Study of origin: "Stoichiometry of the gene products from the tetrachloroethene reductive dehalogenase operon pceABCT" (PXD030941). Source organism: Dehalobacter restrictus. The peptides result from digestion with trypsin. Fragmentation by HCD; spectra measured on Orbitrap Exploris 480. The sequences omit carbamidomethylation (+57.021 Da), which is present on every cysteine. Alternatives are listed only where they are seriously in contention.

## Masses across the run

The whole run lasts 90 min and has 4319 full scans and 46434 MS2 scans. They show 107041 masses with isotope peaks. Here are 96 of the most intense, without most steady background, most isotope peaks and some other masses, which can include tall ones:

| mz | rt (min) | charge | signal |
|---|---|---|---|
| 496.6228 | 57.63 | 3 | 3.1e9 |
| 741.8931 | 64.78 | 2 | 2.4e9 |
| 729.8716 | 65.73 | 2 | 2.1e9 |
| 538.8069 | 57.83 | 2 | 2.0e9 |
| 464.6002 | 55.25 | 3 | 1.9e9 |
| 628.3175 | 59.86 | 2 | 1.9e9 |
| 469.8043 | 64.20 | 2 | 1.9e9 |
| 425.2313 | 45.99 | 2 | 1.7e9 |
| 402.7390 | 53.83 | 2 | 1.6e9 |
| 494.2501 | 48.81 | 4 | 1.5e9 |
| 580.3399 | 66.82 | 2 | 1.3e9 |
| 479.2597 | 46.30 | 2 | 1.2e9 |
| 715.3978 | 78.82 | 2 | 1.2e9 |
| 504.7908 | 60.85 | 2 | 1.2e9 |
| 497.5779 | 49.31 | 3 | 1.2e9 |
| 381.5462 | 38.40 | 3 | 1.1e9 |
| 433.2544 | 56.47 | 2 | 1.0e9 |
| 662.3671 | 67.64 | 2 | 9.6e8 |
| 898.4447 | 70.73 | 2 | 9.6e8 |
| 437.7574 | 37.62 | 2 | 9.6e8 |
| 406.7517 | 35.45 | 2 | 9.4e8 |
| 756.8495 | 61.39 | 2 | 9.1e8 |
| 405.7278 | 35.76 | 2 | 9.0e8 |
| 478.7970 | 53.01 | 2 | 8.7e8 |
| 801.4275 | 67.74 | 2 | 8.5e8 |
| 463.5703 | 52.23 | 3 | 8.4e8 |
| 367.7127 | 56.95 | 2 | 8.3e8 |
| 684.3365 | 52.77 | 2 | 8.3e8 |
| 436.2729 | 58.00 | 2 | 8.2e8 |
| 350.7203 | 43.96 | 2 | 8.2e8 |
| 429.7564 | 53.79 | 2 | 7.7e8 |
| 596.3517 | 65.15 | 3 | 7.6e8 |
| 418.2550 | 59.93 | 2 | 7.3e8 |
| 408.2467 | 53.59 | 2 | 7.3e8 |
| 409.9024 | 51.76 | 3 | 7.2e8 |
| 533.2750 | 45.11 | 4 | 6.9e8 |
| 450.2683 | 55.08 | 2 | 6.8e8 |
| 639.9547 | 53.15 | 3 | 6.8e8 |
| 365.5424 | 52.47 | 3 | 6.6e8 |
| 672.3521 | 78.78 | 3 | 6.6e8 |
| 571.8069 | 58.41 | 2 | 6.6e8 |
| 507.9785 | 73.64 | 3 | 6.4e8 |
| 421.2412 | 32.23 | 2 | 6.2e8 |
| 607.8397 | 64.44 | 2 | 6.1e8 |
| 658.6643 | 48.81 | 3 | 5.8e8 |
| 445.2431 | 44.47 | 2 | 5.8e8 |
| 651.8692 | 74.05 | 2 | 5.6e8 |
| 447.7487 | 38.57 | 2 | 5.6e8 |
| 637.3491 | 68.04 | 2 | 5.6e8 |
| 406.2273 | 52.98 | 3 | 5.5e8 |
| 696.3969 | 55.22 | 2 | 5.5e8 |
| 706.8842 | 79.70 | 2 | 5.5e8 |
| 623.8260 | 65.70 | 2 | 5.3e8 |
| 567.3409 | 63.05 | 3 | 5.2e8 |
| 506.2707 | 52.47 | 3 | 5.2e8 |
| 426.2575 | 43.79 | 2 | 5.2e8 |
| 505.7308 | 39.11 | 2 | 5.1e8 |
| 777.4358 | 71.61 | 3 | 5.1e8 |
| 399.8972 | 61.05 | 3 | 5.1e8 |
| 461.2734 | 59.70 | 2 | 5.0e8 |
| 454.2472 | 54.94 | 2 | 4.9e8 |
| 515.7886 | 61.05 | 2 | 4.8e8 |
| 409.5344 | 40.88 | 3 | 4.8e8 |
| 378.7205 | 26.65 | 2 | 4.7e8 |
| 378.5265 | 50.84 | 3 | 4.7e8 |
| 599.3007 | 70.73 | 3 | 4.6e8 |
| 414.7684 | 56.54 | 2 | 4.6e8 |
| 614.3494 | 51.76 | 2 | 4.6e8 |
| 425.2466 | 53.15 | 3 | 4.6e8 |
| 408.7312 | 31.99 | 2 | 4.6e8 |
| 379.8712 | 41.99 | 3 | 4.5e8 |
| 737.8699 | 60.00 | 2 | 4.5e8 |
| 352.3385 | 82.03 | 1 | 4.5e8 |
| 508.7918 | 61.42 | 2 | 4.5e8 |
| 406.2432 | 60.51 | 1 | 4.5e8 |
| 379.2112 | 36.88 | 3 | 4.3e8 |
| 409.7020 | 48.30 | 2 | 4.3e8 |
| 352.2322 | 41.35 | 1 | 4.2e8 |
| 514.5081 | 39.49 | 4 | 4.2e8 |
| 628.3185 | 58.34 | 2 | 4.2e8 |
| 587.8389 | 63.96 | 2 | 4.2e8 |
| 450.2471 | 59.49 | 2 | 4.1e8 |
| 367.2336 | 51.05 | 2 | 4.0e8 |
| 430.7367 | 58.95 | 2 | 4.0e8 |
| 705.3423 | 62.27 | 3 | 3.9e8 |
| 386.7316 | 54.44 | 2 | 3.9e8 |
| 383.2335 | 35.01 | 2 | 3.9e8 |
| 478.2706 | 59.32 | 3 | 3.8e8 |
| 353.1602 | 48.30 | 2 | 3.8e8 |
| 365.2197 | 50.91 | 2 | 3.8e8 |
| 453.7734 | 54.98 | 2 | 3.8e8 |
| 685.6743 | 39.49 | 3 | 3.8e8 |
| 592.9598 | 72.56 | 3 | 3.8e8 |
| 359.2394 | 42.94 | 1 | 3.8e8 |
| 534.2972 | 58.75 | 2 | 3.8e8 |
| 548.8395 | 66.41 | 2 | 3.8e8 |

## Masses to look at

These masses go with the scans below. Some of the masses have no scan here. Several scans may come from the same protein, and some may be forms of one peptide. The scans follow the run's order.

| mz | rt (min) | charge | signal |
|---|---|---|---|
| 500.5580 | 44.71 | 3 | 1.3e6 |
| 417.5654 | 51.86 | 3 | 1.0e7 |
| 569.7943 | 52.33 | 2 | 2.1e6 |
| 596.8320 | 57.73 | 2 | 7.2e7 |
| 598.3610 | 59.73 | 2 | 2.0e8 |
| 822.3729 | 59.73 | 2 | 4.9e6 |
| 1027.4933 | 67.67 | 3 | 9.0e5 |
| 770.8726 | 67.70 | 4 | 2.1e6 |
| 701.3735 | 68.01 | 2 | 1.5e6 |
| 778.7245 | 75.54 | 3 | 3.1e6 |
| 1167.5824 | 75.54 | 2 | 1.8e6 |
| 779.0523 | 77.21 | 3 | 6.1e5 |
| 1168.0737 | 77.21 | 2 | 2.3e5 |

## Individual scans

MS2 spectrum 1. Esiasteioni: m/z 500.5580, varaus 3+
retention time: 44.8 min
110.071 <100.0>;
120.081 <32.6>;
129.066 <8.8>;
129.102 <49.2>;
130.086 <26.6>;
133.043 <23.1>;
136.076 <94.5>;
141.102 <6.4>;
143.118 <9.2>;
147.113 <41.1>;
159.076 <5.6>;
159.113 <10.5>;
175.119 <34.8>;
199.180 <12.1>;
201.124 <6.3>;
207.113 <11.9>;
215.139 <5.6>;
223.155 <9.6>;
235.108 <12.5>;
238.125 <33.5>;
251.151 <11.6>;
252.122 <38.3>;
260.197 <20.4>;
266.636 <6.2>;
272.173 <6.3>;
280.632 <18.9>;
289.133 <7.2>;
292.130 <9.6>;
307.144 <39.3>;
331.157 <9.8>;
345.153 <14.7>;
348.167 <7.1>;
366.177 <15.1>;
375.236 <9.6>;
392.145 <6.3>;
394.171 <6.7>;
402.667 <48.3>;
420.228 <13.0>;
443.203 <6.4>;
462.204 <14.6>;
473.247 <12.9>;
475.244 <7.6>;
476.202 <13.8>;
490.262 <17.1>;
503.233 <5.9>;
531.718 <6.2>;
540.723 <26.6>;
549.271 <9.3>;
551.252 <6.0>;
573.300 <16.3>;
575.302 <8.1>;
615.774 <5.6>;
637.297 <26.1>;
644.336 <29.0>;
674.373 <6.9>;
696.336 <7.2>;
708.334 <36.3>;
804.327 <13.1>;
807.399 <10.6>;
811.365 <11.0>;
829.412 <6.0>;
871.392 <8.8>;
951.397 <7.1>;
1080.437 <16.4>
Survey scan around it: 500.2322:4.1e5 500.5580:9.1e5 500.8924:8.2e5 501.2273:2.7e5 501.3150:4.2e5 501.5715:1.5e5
Assigned peaks: 110.071: H immonium | 120.081: F immonium | 129.102: y1-H2O | 130.086: y1-NH3 | 133.043: C(cam) immonium | 147.113: y1 | 223.155: a2 | 251.151: b2 | 252.122: b4^2 | 280.632: b5^2 | 289.133: y2-H2O | 307.144: y2 | 345.153: b6^2 | 348.167: b3-H2O | 366.177: b3 | 392.145: int EDF | 402.667: b7^2 | 420.228: y3 | 475.244: a4 | 476.202: b8^2 | 503.233: b4 | 531.718: b9-H2O^2 | 540.723: b9^2 | 549.271: y4 | 696.336: y5 | 804.327: b7 | 811.365: y6 | 951.397: b8 | 1080.437: b9
Proposed peptides: {"HLDHGEDFEICK": 0.99}

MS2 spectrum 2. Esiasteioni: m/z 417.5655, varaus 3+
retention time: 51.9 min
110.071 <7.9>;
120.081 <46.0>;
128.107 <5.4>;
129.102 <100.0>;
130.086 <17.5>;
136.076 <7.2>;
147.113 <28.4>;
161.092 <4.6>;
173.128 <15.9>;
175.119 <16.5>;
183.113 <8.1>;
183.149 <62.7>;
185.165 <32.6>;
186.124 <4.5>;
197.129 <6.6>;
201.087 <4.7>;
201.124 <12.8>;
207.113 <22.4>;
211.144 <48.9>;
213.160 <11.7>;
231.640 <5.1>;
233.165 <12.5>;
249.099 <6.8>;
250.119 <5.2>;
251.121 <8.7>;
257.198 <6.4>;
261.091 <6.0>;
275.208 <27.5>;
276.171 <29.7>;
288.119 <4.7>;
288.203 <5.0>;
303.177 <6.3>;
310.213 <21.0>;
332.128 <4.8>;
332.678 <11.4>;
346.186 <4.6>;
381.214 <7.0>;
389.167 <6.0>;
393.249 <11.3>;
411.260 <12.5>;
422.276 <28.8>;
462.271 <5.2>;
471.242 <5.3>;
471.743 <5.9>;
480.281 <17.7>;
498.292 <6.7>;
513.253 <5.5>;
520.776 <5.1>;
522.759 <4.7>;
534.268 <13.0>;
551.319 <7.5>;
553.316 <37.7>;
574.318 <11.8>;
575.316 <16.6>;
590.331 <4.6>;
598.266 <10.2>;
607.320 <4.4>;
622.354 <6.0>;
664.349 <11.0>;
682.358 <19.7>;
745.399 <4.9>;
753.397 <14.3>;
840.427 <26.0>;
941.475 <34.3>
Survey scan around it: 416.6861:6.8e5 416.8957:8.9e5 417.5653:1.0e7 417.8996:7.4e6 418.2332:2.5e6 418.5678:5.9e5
Assigned peaks: 120.081: F immonium | 129.102: y1-H2O | 130.086: y1-NH3 | 147.113: y1 | 173.128: int VT-CO | 183.113: int VT-H2O | 183.149: a2 | 185.165: int LV-CO | 201.087: int AE | 201.124: int VT | 211.144: b2 | 213.160: int LV | 257.198: y2-H2O | 261.091: int EM | 275.208: y2 | 276.171: int FK | 288.119: int SAE | 310.213: b3 | 332.128: int AEM | 332.678: y5-H2O^2 | 389.167: int TSAE | 393.249: b4-H2O | 411.260: b4 | 422.276: y3 | 471.242: y8^2 | 471.743: y8^2 13C | 480.281: b5-H2O | 498.292: b5 | 520.776: y9^2 | 551.319: b6-H2O | 553.316: y4 | 664.349: y5-H2O | 682.358: y5 | 753.397: y6 | 840.427: y7 | 941.475: y8
Proposed peptides: {"PLVTSAEMFKK": 0.99}

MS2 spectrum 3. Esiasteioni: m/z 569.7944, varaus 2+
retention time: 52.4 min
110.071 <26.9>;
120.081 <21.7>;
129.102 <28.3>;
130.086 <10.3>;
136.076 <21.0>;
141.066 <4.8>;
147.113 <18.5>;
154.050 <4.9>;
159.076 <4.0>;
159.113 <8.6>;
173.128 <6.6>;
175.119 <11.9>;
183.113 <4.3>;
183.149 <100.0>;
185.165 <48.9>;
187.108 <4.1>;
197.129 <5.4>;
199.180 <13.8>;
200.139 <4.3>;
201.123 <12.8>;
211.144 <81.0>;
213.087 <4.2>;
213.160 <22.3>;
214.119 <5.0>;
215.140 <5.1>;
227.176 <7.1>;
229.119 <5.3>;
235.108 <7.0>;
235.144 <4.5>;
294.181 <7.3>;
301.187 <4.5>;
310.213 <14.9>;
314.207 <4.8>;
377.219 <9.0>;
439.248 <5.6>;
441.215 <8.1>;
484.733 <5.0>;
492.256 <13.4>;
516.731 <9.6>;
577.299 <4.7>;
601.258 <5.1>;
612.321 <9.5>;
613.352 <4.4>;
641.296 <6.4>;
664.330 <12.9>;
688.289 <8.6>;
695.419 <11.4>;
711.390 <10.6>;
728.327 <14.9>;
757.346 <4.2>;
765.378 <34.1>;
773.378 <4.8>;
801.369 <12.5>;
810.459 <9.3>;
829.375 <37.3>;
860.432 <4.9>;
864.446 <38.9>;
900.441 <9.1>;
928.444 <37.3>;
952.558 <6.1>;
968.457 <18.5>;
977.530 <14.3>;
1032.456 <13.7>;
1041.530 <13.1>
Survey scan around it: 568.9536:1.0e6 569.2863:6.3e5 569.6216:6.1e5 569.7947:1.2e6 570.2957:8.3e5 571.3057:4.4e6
Compared with scan 2, this peptide measures about 112.10 Da lighter. The peaks in common include scan 2's b2, b3 and y1. Shifted by that mass: that scan's y4 to 441.215 (y3 here), y6 to 641.296 (y5 here), y7 to 728.327 (y6 here), y8 to 829.375 (y7 here).
Assigned peaks: 120.081: F immonium | 129.102: y1-H2O | 130.086: y1-NH3 | 147.113: y1 | 183.149: a2 | 211.144: b2 | 294.181: y2 | 310.213: b3 | 314.207: int LVT | 377.219: y3-CH4SO | 441.215: y3 | 577.299: y5-CH4SO | 641.296: y5 | 664.330: y6-CH4SO | 728.327: y6 | 765.378: y7-CH4SO | 829.375: y7 | 864.446: y8-CH4SO | 928.444: y8 | 977.530: y9-CH4SO | 1041.530: y9
Proposed peptides: {"PLVTSAEM(ox)FK": 0.99}
Probably mixed in: RDDVDSLVVVTAQHR/3 at m/z 570.64, with 175.119: y1 | 601.258: b5 | 612.321: y5 | 688.289: b6 | 711.390: y6 | 801.369: b7 | 810.459: y7 | 900.441: b8

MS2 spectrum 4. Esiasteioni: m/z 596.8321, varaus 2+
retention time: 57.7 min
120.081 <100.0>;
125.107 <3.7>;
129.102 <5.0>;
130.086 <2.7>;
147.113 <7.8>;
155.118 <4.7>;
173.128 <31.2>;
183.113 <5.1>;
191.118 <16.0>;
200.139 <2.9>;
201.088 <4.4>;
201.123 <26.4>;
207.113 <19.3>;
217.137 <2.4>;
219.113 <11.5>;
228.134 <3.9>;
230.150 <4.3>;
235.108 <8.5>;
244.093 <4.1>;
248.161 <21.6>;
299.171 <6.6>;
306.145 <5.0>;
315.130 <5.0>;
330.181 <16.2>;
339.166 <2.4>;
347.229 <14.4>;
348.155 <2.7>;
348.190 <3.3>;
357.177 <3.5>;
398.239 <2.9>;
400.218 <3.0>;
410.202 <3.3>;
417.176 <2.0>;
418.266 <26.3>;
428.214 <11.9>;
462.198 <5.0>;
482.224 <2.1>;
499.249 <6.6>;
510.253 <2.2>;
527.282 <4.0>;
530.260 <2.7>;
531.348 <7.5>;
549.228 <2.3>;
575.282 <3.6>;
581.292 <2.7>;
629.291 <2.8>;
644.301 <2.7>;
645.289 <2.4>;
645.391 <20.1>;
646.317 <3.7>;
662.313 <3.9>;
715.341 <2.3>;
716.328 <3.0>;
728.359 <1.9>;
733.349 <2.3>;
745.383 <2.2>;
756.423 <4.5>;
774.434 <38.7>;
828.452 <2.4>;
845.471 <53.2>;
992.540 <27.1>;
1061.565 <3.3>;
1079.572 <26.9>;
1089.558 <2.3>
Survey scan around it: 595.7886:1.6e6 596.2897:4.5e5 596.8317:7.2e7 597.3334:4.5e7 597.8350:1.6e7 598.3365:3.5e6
Assigned peaks: 120.081: F immonium | 129.102: y1-H2O | 130.086: y1-NH3 | 147.113: y1 | 173.128: a2 | 183.113: b2-H2O | 191.118: int FA-CO | 200.139: int NI-CO | 201.088: int AE | 201.123: b2 | 207.113: int SF-CO | 219.113: int FA | 228.134: int NI | 230.150: y2-H2O | 235.108: int SF | 244.093: int EN | 248.161: y2 | 299.171: int NIA | 306.145: int SFA | 315.130: int AEN | 330.181: b3-H2O | 339.166: int ENI-H2O | 347.229: y3 | 348.155: int FAE | 348.190: b3 | 357.177: int ENI | 398.239: int NIAV | 418.266: y4 | 428.214: int AENI | 462.198: int FAEN | 530.260: b5-H2O | 531.348: y5 | 644.301: b6-H2O | 645.289: b6-NH3 | 645.391: y6 | 662.313: b6 | 756.423: y7-H2O | 774.434: y7 | 828.452: y8-NH3 | 845.471: y8 | 992.540: y9 | 1061.565: y10-H2O | 1079.572: y10
Proposed peptides: {"LSFAENIAVTK": 0.99}

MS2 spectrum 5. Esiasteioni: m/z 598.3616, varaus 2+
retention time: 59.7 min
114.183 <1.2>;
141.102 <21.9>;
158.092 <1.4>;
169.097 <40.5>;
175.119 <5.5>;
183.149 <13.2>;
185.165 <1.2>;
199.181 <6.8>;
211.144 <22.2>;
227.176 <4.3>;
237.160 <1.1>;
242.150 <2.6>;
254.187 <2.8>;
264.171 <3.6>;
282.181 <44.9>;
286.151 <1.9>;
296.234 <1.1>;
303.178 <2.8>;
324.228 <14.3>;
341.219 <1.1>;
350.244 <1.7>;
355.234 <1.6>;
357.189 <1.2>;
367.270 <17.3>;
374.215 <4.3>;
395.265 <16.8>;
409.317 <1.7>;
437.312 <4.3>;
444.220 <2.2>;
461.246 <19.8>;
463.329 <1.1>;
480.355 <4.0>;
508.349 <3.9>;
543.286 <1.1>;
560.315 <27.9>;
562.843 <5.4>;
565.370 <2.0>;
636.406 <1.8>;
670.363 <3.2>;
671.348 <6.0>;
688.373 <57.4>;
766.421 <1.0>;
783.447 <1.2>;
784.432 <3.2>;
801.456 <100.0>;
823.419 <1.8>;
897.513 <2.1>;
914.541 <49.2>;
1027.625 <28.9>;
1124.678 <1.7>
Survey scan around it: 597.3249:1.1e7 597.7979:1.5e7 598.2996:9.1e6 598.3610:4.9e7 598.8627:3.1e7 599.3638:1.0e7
Assigned peaks: 141.102: a2 | 158.092: y1-NH3 | 169.097: b2 | 175.119: y1 | 183.149: int PL-CO | 199.181: int LI-CO | 211.144: int PL | 227.176: int LI | 242.150: int LQ | 254.187: a3 | 264.171: b3-H2O | 282.181: b3 | 286.151: y3-NH3 | 303.178: y3 | 324.228: int PLI | 341.219: int LQV | 355.234: int ILQ | 357.189: y4-NH3 | 367.270: a4 | 374.215: y4 | 395.265: b4 | 437.312: int PLIL | 444.220: y5-NH3 | 461.246: y5 | 480.355: a5 | 508.349: b5 | 543.286: y6-NH3 | 560.315: y6 | 562.843: y11^2 | 565.370: int PLILQ | 636.406: b6 | 670.363: y7-H2O | 671.348: y7-NH3 | 688.373: y7 | 783.447: y8-H2O | 784.432: y8-NH3 | 801.456: y8 | 897.513: y9-NH3 | 914.541: y9 | 1027.625: y10 | 1124.678: y11
Proposed peptides: {"APLILQVSAGAR": 0.99}

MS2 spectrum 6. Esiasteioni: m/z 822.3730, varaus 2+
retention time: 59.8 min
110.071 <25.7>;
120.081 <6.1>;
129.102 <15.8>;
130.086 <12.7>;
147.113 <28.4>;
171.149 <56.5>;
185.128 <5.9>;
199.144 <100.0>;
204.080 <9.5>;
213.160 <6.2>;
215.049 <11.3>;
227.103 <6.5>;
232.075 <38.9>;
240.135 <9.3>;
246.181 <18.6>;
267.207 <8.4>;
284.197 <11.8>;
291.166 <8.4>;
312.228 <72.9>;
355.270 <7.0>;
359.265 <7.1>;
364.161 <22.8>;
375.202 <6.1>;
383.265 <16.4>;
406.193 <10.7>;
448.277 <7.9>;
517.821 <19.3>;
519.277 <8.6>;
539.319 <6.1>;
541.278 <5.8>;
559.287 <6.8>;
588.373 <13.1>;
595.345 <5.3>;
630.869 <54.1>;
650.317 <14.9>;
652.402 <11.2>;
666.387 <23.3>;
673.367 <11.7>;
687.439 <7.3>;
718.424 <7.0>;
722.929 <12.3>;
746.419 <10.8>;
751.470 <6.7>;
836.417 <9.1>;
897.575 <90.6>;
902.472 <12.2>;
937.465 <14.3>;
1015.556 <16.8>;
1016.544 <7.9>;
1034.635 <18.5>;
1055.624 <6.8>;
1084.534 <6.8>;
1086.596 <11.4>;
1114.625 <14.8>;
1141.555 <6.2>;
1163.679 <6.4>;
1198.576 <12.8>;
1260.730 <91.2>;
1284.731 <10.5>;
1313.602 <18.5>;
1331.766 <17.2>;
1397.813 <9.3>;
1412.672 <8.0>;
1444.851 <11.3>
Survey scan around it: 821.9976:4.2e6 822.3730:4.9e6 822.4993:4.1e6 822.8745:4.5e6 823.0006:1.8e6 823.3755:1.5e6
Assigned peaks: 120.081: F immonium | 129.102: y1-H2O | 130.086: y1-NH3 | 147.113: y1 | 204.080: a2 | 232.075: b2 | 291.166: y3 | 406.193: y4 | 519.277: y5 | 650.317: y6 | 836.417: y8 | 937.465: y9 | 1084.534: y10 | 1141.555: y11 | 1198.576: y12 | 1313.602: y13 | 1412.672: y14
Proposed peptides: {"ACVDGGFTSVMIDGSK": 0.99}

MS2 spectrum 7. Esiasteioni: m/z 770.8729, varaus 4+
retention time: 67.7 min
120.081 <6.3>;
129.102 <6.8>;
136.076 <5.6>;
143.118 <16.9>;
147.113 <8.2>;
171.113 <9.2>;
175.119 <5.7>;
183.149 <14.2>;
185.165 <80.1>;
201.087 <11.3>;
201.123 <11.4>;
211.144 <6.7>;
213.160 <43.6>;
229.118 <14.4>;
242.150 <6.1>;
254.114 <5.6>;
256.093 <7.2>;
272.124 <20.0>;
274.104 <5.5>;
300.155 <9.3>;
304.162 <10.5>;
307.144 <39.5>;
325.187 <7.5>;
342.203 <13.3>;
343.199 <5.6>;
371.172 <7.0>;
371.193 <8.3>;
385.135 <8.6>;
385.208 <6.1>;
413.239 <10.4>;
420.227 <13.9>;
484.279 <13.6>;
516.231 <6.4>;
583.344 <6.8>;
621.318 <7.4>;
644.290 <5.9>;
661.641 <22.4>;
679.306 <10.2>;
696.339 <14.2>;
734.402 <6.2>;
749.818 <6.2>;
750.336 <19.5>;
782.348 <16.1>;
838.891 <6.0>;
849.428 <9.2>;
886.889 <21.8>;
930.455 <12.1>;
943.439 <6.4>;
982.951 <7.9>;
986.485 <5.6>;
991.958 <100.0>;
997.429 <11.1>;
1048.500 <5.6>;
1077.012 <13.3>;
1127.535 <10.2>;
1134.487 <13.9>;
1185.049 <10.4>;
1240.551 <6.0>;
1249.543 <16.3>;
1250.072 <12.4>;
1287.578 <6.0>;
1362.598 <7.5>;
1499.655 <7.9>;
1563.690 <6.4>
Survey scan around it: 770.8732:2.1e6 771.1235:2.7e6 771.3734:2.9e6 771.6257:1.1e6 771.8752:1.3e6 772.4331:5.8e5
Against scan 1, the neutral mass is about 1580.81 Da heavier. The peaks in common include that scan's y1, y2, y3 and y5.
Assigned peaks: 120.081: F immonium | 129.102: y1-H2O | 143.118: int AV-CO | 147.113: y1 | 171.113: int AV | 183.149: int LP-CO | 185.165: a2 | 201.087: int EA | 201.123: int VE-CO | 211.144: int LP | 213.160: b2 | 229.118: int VE | 242.150: int AAV | 254.114: int EAA-H2O | 256.093: int DTG-H2O | 272.124: int EAA | 274.104: int DTG | 300.155: int VEA | 307.144: y2 | 342.203: b3 | 371.172: int PIC | 371.193: int VEAA | 413.239: b4 | 420.227: y3 | 484.279: b5 | 583.344: b6 | 621.318: int PICLH | 661.641: y16^3 | 679.306: y5-NH3 | 696.339: y5 | 734.402: int PICLHL | 750.336: y12^2 | 886.889: y14^2 | 943.439: y15^2 | 982.951: y16-H2O^2 | 991.958: y16^2 | 997.429: y8 | 1048.500: y17^2 | 1077.012: y18^2 | 1127.535: y19^2 | 1134.487: y9 | 1185.049: y20^2 | 1362.598: y11 | 1499.655: y12
Proposed peptides: {"LVEAAVEDTGLPICLHLDHGEDFEICK": 0.99}

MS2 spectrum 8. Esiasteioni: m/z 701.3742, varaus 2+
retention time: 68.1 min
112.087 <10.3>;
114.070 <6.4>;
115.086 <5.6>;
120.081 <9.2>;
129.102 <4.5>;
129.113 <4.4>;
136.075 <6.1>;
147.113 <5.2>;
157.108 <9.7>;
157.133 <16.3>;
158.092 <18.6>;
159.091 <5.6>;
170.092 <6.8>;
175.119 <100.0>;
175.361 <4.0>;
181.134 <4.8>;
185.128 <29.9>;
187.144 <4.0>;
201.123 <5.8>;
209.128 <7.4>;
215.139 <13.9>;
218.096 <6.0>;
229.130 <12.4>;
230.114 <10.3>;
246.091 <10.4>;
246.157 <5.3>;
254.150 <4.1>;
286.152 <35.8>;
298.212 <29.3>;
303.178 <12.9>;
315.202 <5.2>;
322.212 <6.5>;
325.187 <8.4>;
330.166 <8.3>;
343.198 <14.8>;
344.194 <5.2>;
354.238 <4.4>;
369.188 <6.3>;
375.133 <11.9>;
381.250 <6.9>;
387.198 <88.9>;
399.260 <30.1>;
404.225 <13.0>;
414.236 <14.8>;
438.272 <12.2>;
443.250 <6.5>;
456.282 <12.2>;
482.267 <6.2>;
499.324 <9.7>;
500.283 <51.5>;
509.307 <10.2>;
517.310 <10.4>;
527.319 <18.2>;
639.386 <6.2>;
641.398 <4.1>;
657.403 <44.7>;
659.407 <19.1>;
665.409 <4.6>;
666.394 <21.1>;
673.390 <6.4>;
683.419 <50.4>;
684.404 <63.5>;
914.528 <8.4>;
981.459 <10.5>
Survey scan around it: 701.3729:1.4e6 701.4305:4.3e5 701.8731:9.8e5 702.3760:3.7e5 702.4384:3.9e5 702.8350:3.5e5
Assigned peaks: 129.102: y1-H2O | 147.113: y1 | 201.123: y2-NH3 | 218.096: a2 | 246.091: b2 | 375.133: b3 | 673.390: y7 | 914.528: y9
Proposed peptides: {"NMEIIQGIVDAAK": 0.30, "another sequence or form": 0.70}

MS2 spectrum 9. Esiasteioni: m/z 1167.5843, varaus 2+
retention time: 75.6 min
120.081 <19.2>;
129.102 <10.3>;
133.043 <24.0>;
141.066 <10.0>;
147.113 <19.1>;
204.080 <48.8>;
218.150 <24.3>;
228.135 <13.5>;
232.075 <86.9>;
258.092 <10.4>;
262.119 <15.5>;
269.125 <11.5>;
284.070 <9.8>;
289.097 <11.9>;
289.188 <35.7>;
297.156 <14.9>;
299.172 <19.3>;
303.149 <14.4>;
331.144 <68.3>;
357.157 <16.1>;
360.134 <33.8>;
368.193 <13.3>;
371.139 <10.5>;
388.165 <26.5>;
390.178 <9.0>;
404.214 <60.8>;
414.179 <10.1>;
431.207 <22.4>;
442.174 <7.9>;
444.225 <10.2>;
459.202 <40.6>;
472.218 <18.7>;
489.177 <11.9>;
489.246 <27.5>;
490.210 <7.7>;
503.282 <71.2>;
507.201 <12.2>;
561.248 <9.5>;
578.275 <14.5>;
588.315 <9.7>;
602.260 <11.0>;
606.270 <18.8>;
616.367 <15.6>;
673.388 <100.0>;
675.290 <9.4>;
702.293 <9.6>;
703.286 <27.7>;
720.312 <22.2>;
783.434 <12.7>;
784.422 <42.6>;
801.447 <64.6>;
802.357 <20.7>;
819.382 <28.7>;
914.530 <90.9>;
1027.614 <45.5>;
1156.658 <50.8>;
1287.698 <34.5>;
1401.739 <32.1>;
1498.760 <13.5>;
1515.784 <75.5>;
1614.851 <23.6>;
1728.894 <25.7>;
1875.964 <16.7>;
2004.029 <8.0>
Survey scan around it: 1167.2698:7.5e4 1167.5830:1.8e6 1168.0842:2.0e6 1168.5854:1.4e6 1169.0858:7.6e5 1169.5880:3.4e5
Assigned peaks: 120.081: F immonium | 129.102: y1-H2O | 133.043: a1 | 147.113: y1 | 204.080: a2 | 218.150: y2 | 228.135: int AVG | 232.075: b2 | 262.119: int FN | 289.188: y3 | 299.172: int IQG | 303.149: a3 | 331.144: b3 | 360.134: int NNM | 388.165: b4 | 390.178: int GAFN | 404.214: y4 | 431.207: a5 | 459.202: b5 | 489.177: int NNME | 503.282: y5 | 578.275: a6 | 606.270: b6 | 616.367: y6 | 673.388: y7 | 703.286: b7-NH3 | 720.312: b7 | 783.434: y8-H2O | 784.422: y8-NH3 | 801.447: y8 | 802.357: b8-NH3 | 819.382: b8 | 914.530: y9 | 1027.614: y10 | 1156.658: y11 | 1287.698: y12 | 1401.739: y13 | 1498.760: y14-NH3 | 1515.784: y14 | 1614.851: y15 | 1728.894: y16 | 1875.964: y17 | 2004.029: y19
Proposed peptides: {"CAVGAFNVNNMEIIQGIVDAAK": 0.99}

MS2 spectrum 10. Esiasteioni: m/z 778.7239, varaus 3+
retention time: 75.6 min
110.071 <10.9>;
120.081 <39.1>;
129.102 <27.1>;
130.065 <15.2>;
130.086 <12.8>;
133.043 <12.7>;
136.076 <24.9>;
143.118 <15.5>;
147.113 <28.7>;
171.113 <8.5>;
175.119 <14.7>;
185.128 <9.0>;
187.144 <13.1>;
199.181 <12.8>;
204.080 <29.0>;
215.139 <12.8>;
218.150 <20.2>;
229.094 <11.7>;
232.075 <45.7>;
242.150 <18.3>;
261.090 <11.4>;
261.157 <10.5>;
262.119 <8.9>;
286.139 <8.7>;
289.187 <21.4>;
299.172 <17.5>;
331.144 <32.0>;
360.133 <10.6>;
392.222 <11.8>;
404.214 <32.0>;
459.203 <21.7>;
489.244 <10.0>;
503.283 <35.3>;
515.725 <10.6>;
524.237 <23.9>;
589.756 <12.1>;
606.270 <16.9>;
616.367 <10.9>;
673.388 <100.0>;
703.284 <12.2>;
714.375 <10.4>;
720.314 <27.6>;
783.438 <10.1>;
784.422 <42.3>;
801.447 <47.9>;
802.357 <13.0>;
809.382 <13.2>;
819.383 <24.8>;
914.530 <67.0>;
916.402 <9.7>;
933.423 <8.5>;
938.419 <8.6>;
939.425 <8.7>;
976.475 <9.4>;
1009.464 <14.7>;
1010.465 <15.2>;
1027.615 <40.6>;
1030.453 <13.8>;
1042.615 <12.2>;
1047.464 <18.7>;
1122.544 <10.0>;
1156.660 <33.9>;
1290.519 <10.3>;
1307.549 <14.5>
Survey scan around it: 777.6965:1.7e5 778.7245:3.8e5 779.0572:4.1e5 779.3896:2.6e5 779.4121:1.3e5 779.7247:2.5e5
Same neutral mass as scan 9, at another charge and at about the same time. Shared peaks include that scan's y4, y5, y6, y7, y8, y9, y10 and y11.
Assigned peaks: 120.081: F immonium | 129.102: y1-H2O | 130.086: y1-NH3 | 133.043: a1 | 143.118: int AV-CO | 147.113: y1 | 171.113: int AV | 204.080: a2 | 218.150: y2 | 229.094: int NN | 232.075: b2 | 242.150: int IQ | 261.090: int ME | 262.119: int FN | 286.139: int VDA | 289.187: y3 | 299.172: int IQG | 331.144: b3 | 360.133: int NNM | 392.222: y8-H2O^2 | 404.214: y4 | 459.203: b5 | 503.283: y5 | 606.270: b6 | 616.367: y6 | 673.388: y7 | 703.284: b7-NH3 | 720.314: b7 | 783.438: y8-H2O | 784.422: y8-NH3 | 801.447: y8 | 802.357: b8-NH3 | 819.383: b8 | 914.530: y9 | 916.402: b9-NH3 | 933.423: b9 | 1027.615: y10 | 1047.464: b10 | 1156.660: y11 | 1290.519: b12-NH3 | 1307.549: b12
Proposed peptides: {"CAVGAFNVNNMEIIQGIVDAAK": 0.99}

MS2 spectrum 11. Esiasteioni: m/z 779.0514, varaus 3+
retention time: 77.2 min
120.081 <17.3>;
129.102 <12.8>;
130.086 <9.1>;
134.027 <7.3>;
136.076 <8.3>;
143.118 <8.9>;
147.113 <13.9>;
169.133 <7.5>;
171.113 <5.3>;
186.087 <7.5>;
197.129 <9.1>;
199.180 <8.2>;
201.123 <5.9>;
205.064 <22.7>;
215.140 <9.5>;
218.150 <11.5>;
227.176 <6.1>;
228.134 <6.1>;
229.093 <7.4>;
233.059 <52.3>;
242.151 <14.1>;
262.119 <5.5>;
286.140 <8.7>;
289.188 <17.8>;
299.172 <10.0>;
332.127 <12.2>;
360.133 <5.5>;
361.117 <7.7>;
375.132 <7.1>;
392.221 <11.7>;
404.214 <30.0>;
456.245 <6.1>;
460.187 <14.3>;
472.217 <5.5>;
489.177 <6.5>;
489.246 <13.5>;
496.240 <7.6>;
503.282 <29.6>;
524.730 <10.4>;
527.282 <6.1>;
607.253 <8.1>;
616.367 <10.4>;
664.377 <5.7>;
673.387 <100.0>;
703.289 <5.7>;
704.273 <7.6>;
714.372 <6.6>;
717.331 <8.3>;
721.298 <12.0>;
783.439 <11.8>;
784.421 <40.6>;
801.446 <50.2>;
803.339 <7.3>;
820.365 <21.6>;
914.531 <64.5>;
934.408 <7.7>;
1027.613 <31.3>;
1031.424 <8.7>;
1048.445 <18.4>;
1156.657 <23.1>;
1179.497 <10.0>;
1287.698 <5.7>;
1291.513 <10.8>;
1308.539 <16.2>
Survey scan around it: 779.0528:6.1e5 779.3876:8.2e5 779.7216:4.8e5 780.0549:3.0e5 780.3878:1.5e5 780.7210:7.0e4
Assigned peaks: none
Proposed peptides: unknown

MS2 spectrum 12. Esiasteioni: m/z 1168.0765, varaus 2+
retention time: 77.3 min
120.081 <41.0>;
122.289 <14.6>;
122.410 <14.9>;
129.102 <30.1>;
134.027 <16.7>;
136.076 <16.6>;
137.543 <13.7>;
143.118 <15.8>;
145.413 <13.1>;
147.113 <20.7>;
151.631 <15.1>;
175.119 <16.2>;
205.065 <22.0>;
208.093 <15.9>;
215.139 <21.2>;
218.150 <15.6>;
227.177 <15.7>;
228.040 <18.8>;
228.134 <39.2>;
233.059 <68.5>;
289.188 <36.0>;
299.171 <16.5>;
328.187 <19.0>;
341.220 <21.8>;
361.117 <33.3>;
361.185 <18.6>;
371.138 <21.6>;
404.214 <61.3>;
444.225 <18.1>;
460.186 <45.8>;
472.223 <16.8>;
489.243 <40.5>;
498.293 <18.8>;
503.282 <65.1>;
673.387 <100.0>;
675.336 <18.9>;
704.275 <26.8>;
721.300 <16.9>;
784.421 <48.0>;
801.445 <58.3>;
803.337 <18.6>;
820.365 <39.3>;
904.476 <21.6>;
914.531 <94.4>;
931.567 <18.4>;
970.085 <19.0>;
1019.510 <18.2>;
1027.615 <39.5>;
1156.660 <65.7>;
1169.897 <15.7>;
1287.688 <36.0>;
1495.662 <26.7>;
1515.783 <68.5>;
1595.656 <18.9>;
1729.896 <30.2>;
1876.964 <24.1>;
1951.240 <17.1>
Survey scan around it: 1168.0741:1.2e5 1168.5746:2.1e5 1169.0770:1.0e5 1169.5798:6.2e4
Assigned peaks: none
Proposed peptides: none found

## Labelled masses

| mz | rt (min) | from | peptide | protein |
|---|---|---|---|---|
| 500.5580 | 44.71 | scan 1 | HLDHGEDFEICK | fba |
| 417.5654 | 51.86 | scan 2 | PLVTSAEMFKK | fba |
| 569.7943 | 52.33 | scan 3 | PLVTSAEM(ox)FK | fba |
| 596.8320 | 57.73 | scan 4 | LSFAENIAVTK | fba |
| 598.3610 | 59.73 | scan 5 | APLILQVSAGAR | fba |
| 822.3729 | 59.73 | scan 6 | ACVDGGFTSVMIDGSK | fba |
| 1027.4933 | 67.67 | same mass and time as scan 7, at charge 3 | LVEAAVEDTGLPICLHLDHGEDFEICK | fba |
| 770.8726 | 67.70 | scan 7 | LVEAAVEDTGLPICLHLDHGEDFEICK | fba |
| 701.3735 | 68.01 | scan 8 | NMEIIQGIVDAAK (only a guess) | fba, if the peptide is right |
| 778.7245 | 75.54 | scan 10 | CAVGAFNVNNMEIIQGIVDAAK | fba |
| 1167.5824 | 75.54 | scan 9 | CAVGAFNVNNMEIIQGIVDAAK | fba |
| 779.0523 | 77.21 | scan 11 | unassigned | - |
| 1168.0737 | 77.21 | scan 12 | unassigned | - |

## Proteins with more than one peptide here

- Scans 1, 2, 3, 4, 5, 6, 7, 9 and 10: 8 peptides of Class II fructose-1,6-bisphosphate aldolase (fba, A0A857DMQ4). These scans cover residues 2-12, 17-38, 42-53 and 64-117 of its 308 residues. Scan 8 may belong here too.